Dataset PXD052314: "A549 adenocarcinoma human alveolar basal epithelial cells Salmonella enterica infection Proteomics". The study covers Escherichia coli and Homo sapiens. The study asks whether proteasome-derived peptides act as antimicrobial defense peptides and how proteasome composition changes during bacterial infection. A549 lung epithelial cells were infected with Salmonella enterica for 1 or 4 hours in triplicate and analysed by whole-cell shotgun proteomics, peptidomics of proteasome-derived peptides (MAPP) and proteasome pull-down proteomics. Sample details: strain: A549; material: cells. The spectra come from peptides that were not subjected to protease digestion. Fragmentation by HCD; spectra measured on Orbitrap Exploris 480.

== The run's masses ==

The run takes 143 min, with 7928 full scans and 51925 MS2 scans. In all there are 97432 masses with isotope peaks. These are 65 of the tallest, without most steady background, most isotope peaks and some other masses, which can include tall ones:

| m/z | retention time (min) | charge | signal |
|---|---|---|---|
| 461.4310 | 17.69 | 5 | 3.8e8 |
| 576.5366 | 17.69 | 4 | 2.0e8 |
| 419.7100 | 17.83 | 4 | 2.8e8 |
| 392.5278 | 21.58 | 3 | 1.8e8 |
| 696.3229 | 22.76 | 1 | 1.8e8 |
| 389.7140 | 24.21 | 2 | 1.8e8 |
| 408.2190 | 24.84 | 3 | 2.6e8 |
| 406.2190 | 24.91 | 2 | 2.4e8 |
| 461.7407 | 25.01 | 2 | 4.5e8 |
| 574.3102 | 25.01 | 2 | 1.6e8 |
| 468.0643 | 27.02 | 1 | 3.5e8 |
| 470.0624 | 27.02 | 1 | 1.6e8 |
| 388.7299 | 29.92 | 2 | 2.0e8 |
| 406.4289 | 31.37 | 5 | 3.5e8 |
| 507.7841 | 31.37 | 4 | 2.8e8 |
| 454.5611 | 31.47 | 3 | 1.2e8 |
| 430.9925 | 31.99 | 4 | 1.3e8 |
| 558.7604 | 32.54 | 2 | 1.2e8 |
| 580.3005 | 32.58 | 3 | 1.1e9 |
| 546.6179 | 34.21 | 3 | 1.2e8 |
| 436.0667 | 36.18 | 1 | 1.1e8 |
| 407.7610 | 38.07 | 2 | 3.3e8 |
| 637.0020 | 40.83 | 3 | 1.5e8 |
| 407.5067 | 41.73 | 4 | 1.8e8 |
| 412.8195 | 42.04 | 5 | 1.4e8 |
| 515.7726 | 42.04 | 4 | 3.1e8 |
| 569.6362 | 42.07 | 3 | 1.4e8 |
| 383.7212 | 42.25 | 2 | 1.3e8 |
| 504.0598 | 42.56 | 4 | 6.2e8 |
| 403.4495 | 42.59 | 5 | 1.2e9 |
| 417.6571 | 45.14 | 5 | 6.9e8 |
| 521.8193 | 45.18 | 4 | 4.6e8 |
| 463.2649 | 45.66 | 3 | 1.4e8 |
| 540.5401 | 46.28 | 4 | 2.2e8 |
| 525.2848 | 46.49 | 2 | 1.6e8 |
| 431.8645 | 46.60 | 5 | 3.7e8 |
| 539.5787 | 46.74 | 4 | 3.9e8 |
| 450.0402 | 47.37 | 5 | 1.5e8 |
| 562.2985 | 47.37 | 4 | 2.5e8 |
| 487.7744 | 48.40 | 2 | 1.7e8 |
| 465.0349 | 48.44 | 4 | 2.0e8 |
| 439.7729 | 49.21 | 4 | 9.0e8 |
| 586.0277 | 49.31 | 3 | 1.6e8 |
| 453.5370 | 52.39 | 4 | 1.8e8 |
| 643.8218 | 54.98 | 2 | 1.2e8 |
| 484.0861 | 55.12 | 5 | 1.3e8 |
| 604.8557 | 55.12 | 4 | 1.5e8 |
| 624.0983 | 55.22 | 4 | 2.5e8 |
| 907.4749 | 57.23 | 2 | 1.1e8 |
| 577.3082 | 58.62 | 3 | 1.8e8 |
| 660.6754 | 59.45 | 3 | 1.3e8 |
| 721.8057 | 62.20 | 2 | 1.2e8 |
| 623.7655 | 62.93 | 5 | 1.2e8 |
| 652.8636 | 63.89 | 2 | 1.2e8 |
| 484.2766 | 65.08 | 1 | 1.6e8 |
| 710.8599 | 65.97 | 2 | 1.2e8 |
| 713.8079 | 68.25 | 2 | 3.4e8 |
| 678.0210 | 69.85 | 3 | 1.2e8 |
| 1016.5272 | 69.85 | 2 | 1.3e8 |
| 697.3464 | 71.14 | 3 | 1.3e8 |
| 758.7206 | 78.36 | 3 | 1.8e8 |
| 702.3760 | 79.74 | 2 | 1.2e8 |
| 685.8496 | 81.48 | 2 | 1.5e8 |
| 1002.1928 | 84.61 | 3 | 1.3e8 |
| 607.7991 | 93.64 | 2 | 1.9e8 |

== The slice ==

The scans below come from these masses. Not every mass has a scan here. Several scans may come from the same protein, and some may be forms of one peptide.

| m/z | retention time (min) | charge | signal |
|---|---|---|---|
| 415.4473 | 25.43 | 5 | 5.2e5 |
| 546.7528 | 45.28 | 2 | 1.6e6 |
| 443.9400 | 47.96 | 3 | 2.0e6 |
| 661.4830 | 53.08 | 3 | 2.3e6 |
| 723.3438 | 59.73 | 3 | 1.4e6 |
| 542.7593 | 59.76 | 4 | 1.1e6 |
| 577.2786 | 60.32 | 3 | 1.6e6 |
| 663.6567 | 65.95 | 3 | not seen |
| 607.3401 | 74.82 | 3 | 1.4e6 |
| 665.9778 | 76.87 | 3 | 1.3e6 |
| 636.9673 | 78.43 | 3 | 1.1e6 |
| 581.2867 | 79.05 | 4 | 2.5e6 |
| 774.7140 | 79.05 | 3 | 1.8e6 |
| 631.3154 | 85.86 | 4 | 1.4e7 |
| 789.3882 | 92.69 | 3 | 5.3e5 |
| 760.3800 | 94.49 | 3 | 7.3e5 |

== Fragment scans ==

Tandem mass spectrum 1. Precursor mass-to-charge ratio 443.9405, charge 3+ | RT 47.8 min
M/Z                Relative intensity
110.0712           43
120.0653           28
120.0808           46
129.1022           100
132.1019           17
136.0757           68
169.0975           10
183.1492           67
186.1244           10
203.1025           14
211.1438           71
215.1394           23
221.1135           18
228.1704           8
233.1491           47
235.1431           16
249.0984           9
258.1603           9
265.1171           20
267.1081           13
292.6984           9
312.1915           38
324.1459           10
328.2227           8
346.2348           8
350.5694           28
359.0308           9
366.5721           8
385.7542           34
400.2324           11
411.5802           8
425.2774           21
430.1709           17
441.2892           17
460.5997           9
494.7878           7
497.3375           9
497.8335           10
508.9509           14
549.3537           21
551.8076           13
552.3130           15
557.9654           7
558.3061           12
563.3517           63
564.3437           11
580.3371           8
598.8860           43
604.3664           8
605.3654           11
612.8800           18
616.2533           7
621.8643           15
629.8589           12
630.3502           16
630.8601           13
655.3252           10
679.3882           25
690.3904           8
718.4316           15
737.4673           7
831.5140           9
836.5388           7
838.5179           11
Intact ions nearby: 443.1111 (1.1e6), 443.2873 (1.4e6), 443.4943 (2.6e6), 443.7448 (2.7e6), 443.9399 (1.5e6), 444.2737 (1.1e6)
Best match: not identified

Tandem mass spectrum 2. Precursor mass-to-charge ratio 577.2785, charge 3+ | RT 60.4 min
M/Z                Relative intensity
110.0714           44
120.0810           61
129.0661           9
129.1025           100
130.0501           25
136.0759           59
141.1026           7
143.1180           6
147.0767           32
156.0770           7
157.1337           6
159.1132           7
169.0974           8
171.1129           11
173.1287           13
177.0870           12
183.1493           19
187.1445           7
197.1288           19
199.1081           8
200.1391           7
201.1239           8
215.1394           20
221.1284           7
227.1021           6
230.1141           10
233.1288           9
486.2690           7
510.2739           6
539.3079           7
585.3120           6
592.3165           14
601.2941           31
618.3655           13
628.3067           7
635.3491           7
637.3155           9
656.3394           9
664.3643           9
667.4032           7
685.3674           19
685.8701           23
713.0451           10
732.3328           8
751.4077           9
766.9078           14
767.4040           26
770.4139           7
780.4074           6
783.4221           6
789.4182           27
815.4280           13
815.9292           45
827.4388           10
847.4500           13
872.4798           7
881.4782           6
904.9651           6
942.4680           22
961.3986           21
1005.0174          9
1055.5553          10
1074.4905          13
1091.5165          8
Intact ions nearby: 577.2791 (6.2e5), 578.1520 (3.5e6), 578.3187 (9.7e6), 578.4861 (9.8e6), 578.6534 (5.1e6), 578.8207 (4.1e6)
Best match: RSEIDMNDIKAFYQ
ID confidence: 99%
Protein: Annexin A1 (ANXA1, P04083)
Assignments:
y1	147.0767
y5	656.3394
b4	486.2690
b5	601.2941
b6	732.3328
b8	961.3986
b9	1074.4905
b11++	637.3155
y1-H2O	129.0661
y1-NH3	130.0501
b11-H2O++	628.3067
KAFY internal	510.2739
immonium F	120.0810
immonium Y	136.0759

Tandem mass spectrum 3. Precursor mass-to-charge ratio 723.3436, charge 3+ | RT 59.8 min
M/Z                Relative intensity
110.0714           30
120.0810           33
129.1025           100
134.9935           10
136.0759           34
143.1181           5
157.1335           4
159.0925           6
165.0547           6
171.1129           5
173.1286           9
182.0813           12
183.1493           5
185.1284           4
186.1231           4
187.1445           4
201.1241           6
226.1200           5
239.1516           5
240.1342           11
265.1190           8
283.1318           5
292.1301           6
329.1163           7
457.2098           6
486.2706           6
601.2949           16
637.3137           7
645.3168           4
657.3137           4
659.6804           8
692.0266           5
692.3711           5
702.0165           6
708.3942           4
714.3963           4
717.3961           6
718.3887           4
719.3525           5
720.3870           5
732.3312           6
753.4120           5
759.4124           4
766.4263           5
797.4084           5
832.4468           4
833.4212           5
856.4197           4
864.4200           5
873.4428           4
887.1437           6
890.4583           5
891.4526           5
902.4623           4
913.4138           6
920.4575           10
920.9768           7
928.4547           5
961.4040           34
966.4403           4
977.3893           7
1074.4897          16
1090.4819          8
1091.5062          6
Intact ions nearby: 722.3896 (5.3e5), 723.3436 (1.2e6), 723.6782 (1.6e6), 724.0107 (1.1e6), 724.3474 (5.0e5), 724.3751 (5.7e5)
Relative to scan 2, the neutral mass is about 438.20 Da heavier. The peaks in common include scan 2's b4, b5, b6, b8, b9 and b11++.
Best match: RSEIDMNDIKAFYQKM(+15.99)Y
ID confidence: 99%
Protein: Annexin A1 (ANXA1, P04083)
Assignments:
y1	182.0813
y2	329.1163
y3	457.2098
y7	966.4403
b4	486.2706
b5	601.2949
b6	732.3312
b8	961.4040
b9	1074.4897
b11++	637.3137
b15++	920.4575
y2-CH4SO	265.1190
immonium F	120.0810
immonium Y	136.0759

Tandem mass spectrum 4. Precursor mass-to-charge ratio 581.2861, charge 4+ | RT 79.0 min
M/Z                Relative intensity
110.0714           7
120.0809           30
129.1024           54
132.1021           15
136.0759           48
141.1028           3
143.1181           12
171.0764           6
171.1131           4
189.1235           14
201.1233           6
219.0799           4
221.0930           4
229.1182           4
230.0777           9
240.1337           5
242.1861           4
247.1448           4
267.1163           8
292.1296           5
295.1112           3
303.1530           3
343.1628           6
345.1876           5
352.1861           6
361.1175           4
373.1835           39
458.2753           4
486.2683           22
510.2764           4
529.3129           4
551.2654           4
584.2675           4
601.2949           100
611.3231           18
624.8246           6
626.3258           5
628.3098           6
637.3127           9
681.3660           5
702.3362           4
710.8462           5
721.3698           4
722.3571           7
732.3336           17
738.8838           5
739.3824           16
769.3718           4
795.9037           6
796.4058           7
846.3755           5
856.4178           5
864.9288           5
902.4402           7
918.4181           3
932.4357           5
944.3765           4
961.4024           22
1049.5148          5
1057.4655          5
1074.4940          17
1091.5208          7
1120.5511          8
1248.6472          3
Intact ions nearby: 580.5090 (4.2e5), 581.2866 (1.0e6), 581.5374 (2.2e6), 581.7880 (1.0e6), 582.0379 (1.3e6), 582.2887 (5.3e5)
Against scan 2, the neutral mass is about 592.30 Da heavier. The peaks in common include that scan's b4, b5, b6, b8, b9 and b11++. Moved by the same mass: that scan's y1 to 739.3824 (y6 here), y5 to 1248.6472 (y10 here).
Best match: RSEIDMNDIKAFYQKMYGI
ID confidence: 99%
Protein: Annexin A1 (ANXA1, P04083)
Assignments:
y1	132.1021
y2	189.1235
y3	352.1861
y5	611.3231
y6	739.3824
y7	902.4402
y8	1049.5148
y9	1120.5511
y10	1248.6472
y10++	624.8246
y11++	681.3660
y12++	738.8838
y13++	795.9037
b3	373.1835
b4	486.2683
b5	601.2949
b6	732.3336
b7	846.3755
b8	961.4024
b9	1074.4940
b11++	637.3127
b12++	710.8462
b14++	856.4178
y2-H2O	171.1131
y6-NH3	722.3571
b5-NH3	584.2675
b8-NH3	944.3765
b9-NH3	1057.4655
b11-H2O++	628.3098
b12-NH3++	702.3362
a3	345.1876
a4	458.2753
ID-CO internal	201.1233
YG internal	221.0930
ID internal	229.1182
ND internal	230.0777
IK internal	242.1861
MY-CO internal	267.1163
YQ internal	292.1296
MY internal	295.1112
NDI internal	343.1628
DMN internal	361.1175
YQKM internal	551.2654
immonium F	120.0809
immonium Y	136.0759
y13++ M+1	796.4058

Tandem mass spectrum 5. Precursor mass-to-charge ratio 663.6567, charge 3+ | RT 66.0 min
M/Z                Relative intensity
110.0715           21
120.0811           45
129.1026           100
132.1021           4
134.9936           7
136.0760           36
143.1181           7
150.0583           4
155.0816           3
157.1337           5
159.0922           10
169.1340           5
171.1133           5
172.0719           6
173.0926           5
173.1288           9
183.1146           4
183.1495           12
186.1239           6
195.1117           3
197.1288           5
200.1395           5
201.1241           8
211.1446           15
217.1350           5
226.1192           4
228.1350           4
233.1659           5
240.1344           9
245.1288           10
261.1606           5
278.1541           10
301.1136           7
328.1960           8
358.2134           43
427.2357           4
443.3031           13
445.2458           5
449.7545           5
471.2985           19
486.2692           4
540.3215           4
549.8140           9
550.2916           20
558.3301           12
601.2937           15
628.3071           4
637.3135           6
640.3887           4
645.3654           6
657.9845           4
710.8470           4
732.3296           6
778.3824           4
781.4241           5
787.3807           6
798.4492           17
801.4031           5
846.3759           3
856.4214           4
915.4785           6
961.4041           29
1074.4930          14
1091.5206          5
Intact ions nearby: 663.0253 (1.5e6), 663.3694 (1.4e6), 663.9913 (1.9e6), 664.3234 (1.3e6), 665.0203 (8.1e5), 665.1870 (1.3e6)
Compared with scan 2, the neutral mass is about 259.13 Da heavier. Recurring here: that scan's b4, b5, b6, b8, b9 and b11++. Shifted by that mass: scan 2's y5 to 915.4785 (y7 here).
Best match: RSEIDMNDIKAFYQKM
ID confidence: 99%
Protein: Annexin A1 (ANXA1, P04083)
Assignments:
y1	150.0583
y2	278.1541
y6	787.3807
y7	915.4785
b4	486.2692
b5	601.2937
b6	732.3296
b7	846.3759
b8	961.4041
b9	1074.4930
b11++	637.3135
b12++	710.8470
b11-H2O++	628.3071
p-NH3+++	657.9845
immonium F	120.0811
immonium Y	136.0760

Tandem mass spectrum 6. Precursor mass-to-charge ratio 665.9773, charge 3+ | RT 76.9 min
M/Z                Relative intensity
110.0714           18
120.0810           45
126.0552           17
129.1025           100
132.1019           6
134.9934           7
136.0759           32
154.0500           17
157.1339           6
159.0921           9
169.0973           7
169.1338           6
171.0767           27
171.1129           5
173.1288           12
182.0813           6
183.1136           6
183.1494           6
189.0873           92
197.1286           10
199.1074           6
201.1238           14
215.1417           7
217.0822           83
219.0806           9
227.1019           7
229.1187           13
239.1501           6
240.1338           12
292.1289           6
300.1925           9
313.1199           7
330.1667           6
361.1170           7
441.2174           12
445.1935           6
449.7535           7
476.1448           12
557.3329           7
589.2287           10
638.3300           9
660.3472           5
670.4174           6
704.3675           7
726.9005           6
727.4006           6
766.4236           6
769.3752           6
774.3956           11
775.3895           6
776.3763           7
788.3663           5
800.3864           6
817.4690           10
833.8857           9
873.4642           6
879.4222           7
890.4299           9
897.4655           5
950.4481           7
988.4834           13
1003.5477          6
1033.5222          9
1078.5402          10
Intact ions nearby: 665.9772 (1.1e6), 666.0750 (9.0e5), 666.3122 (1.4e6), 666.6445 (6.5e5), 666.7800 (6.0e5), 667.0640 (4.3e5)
Best match: SEIDMNDIKAFYQKMY
ID confidence: 99%
Protein: Annexin A1 (ANXA1, P04083)
Assignments:
y1	182.0813
y2	313.1199
y3	441.2174
y7	950.4481
y8	1078.5402
y12++	776.3763
y13++	833.8857
y14++	890.4299
b2	217.0822
b3	330.1667
b4	445.1935
a2	189.0873
DMN internal	361.1170
DMND internal	476.1448
immonium F	120.0810
immonium Y	136.0759

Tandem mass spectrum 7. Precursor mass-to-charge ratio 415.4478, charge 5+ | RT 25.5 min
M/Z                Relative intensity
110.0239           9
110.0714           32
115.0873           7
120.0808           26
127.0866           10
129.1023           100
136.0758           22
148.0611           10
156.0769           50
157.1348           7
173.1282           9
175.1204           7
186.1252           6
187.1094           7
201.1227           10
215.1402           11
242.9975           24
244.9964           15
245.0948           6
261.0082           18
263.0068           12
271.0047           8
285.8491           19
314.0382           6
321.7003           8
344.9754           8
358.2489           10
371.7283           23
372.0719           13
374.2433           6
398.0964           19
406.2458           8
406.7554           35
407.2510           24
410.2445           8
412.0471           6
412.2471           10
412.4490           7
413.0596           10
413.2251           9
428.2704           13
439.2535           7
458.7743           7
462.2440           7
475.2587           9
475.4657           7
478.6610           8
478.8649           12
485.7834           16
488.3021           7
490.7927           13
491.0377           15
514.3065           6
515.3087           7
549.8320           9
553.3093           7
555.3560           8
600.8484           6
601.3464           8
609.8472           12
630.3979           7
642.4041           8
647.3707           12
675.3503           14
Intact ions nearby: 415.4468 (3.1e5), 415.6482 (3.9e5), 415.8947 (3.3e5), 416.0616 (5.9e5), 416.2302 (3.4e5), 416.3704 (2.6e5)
Best match: LKRHFHGVKDIKWRPR
ID confidence: 99%
Protein: Cilia- and flagella-associated protein 298 (CFAP298, P57076)
Assignments:
y1	175.1204
y3	428.2704
y5++	371.7283
y6+++	285.8491
y7++	485.7834
y8++	549.8320
b6++	410.2445
b10++	609.8472
b10-H2O++	600.8484
p-NH3^5	412.0471
immonium H	110.0714
immonium F	120.0808
p-NH3^5 M+1	412.2471
p-NH3^5 M+2	412.4490
b10-H2O++ M+1	601.3464

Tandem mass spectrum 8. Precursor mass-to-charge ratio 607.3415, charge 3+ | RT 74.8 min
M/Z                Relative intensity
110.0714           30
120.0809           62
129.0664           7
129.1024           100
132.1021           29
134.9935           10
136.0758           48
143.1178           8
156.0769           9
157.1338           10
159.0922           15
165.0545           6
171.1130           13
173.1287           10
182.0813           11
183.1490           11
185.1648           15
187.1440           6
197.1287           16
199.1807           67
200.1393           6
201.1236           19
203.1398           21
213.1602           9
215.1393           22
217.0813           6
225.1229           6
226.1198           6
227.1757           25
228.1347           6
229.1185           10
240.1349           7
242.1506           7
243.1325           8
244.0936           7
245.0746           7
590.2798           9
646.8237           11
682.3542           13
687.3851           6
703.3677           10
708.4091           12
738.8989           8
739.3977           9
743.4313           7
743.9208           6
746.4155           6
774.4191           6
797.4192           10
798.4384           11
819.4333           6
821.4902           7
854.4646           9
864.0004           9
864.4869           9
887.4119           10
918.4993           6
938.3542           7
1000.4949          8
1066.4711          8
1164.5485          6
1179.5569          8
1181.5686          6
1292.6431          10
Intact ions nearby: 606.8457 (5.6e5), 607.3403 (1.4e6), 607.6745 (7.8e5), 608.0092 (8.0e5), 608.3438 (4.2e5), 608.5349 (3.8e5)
Best match: ILDETKGDYEKILVAL
ID confidence: 90%
Protein: Annexin A1 (ANXA1, P04083)
Assignments:
y1	132.1021
y2	203.1398
y14++	797.4192
b2	227.1757
b10	1164.5485
b11	1292.6431
b11++	646.8237
b12++	703.3677
b7-H2O	739.3977
a2	199.1807
immonium Y	136.0758

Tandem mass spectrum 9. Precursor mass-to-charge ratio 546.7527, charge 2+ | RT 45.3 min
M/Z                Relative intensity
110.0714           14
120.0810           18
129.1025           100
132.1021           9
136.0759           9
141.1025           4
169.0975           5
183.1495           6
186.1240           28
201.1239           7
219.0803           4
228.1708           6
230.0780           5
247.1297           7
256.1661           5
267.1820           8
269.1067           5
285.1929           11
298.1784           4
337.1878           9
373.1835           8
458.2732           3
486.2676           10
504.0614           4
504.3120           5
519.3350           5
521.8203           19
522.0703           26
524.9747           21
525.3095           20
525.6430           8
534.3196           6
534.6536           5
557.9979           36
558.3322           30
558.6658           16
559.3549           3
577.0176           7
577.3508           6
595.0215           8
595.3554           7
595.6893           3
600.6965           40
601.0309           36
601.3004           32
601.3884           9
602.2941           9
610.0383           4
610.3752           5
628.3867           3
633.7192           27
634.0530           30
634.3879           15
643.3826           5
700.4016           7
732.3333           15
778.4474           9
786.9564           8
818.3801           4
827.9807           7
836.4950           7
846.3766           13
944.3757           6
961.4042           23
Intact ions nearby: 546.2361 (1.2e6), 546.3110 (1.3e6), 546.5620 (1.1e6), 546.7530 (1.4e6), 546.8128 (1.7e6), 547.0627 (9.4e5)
Relative to scan 2, this peptide measures about 637.32 Da lighter. Shared peaks include scan 2's b4, b5, b6 and b8.
Best match: RSEIDMNDI
ID confidence: 90%
Protein: Annexin A1 (ANXA1, P04083)
Assignments:
y1	132.1021
y2	247.1297
b3	373.1835
b4	486.2676
b5	601.3004
b6	732.3333
b7	846.3766
b8	961.4042
b8-NH3	944.3757
a4	458.2732
a7	818.3801

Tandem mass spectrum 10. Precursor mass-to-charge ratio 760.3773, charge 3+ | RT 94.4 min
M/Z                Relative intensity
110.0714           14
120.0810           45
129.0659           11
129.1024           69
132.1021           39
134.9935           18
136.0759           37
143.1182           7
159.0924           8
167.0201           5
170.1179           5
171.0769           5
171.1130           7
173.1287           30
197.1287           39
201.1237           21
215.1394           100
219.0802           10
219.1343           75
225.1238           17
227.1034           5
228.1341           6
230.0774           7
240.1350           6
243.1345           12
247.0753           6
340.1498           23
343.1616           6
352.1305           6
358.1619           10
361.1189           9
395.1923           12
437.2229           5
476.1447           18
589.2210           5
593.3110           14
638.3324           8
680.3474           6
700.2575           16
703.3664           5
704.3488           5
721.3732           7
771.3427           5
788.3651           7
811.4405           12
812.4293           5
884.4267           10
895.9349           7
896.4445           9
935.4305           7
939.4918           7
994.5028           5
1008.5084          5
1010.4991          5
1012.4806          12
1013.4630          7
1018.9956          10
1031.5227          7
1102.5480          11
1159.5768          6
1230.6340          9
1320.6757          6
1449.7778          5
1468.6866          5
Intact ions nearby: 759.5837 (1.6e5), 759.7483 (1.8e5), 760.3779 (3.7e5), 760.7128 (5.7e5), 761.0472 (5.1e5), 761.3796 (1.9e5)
Best match: EIDMNDIKAFYQKMYGISL
ID confidence: 90%
Protein: Annexin A1 (ANXA1, P04083)
Assignments:
y1	132.1021
y2	219.1343
y7	811.4405
y8	939.4918
y11	1320.6757
y17++	1018.9956
b2	243.1345
b3	358.1619
b12	1468.6866
y2-H2O	201.1237
b2-H2O	225.1238
b3-H2O	340.1498
b6-H2O	700.2575
b9-H2O	1012.4806
b9-NH3	1013.4630
a2	215.1394
GI-CO internal	143.1182
GI internal	171.1130
DM-CO internal	219.0802
ND internal	230.0774
DM internal	247.0753
NDI internal	343.1616
MYG internal	352.1305
DMN internal	361.1189
DMND internal	476.1447
immonium F	120.0810
immonium Y	136.0759

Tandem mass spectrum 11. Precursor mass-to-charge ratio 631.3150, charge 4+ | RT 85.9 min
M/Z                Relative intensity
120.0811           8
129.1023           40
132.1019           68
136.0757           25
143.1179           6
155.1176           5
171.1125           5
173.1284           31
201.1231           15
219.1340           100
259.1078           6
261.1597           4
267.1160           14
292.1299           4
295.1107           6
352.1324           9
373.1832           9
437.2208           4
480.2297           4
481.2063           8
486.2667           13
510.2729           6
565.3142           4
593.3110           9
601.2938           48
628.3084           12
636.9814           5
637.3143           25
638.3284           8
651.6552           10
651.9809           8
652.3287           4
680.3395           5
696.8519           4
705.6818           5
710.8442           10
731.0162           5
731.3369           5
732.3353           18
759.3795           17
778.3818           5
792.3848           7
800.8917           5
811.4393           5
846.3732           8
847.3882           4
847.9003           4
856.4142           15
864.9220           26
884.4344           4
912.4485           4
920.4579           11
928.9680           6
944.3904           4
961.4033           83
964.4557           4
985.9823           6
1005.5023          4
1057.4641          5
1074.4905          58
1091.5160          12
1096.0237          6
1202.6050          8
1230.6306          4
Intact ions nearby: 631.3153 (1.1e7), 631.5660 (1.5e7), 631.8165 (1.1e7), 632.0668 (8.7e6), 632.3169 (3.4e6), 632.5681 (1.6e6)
Relative to scan 4, this peptide measures about 200.12 Da heavier. The peaks in common include that scan's b6, b7, b8, b9, b11++, b12++, b14++ and y1. Moved by the same mass: that scan's y5 to 811.4393 (y7 here).
Best match: RSEIDMNDIKAFYQKMYGISL
ID confidence: 99%
Protein: Annexin A1 (ANXA1, P04083)
Assignments:
y1	132.1019
y2	219.1340
y7	811.4393
b3	373.1832
b4	486.2667
b5	601.2938
b6	732.3353
b7	846.3732
b8	961.4033
b8++	481.2063
b9	1074.4905
b11++	637.3143
b12++	710.8442
b13++	792.3848
b14++	856.4142
b15++	920.4579
b16++	985.9823
b18++	1096.0237
b18+++	731.0162
y2-H2O	201.1231
y11-NH3++	652.3287
b9-NH3	1057.4641
b11-H2O++	628.3084
b14-NH3++	847.9003
GI-CO internal	143.1179
GI internal	171.1125
MY-CO internal	267.1160
YQ internal	292.1299
MY internal	295.1107
MYG internal	352.1324
KMYG internal	480.2297
KAFY internal	510.2729
immonium F	120.0811
immonium Y	136.0757

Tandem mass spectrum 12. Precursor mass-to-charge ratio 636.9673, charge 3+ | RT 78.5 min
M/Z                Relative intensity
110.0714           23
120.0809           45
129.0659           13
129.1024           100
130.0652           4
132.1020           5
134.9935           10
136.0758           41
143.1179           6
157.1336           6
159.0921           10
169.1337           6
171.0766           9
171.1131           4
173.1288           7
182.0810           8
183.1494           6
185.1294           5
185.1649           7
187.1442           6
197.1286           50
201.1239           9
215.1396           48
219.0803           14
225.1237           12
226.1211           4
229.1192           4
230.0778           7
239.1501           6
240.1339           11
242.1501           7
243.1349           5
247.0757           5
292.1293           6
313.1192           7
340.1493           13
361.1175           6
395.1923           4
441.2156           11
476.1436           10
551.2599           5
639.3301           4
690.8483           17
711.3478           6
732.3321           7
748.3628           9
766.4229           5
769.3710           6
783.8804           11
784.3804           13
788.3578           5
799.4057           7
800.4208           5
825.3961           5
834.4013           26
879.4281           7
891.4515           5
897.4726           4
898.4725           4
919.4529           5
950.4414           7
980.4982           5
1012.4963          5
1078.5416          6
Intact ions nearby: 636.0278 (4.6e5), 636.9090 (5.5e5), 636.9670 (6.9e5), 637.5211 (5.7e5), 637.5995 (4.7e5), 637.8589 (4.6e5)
Relative to scan 6, this peptide measures about 87.03 Da lighter. The peaks in common include scan 6's y1, y2, y3, y7 and y8. Shifted by that mass: that scan's b3 to 243.1349 (b2 here).
Best match: EIDMNDIKAFYQKMY
ID confidence: 99%
Protein: Annexin A1 (ANXA1, P04083)
Assignments:
y1	182.0810
y2	313.1192
y3	441.2156
y5	732.3321
y7	950.4414
y8	1078.5416
b2	243.1349
y4-H2O	551.2599
b2-H2O	225.1237
b3-H2O	340.1493
b9-H2O	1012.4963
a2	215.1396
DMN internal	361.1175
DMND internal	476.1436
immonium F	120.0809
immonium Y	136.0758

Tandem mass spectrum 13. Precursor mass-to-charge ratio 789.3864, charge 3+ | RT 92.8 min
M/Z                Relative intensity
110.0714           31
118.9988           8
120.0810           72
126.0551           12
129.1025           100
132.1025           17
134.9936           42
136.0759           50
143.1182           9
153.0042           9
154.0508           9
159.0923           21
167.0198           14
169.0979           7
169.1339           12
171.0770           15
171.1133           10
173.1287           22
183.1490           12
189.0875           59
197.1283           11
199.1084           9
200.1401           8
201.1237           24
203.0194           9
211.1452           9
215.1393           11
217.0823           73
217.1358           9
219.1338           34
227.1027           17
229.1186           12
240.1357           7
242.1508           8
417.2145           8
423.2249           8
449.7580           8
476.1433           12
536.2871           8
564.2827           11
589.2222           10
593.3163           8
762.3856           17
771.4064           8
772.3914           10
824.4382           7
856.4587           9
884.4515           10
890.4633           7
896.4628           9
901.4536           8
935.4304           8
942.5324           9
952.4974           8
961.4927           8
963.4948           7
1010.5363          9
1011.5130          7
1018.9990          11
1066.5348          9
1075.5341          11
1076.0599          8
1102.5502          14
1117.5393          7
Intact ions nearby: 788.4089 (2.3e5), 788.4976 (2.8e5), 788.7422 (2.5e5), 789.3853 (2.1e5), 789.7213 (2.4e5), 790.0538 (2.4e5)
Against scan 10, the neutral mass is about 87.03 Da heavier. Shared peaks include scan 10's y1, y2 and y17++.
Best match: SEIDMNDIKAFYQKMYGISL
ID confidence: 90%
Protein: Annexin A1 (ANXA1, P04083)
Assignments:
y1	132.1025
y2	219.1338
y9	1102.5502
y16++	961.4927
y17++	1018.9990
y18++	1075.5341
b2	217.0823
b10	1117.5393
y2-H2O	201.1237
y18-H2O++	1066.5348
a2	189.0875
DMND internal	476.1433
immonium F	120.0810
immonium Y	136.0759

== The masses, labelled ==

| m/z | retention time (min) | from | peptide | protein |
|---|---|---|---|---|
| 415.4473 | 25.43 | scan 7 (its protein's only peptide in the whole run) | LKRHFHGVKDIKWRPR | CFAP298 (rests on one peptide) |
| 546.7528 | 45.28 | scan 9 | RSEIDMNDI | ANXA1 |
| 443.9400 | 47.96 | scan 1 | unknown | - |
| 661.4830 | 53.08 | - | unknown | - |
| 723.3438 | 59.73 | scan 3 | RSEIDMNDIKAFYQKM(+15.99)Y | ANXA1 |
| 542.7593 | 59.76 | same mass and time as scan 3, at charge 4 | RSEIDMNDIKAFYQKM(+15.99)Y | ANXA1 |
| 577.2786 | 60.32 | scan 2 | RSEIDMNDIKAFYQ | ANXA1 |
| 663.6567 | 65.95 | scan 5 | RSEIDMNDIKAFYQKM | ANXA1 |
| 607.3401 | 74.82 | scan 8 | ILDETKGDYEKILVAL | ANXA1 |
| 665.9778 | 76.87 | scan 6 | SEIDMNDIKAFYQKMY | ANXA1 |
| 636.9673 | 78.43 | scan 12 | EIDMNDIKAFYQKMY | ANXA1 |
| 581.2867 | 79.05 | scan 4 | RSEIDMNDIKAFYQKMYGI | ANXA1 |
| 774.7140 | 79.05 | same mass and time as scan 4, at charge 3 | RSEIDMNDIKAFYQKMYGI | ANXA1 |
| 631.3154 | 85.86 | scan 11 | RSEIDMNDIKAFYQKMYGISL | ANXA1 |
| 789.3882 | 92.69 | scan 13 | SEIDMNDIKAFYQKMYGISL | ANXA1 |
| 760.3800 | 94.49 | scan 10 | EIDMNDIKAFYQKMYGISL | ANXA1 |

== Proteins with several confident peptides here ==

- Scans 2, 3, 4, 5, 6, 8, 9, 10, 11, 12 and 13: 11 peptides of Annexin A1 (ANXA1, P04083). These scans cover residues 303-323 and 327-342 of its 346 residues.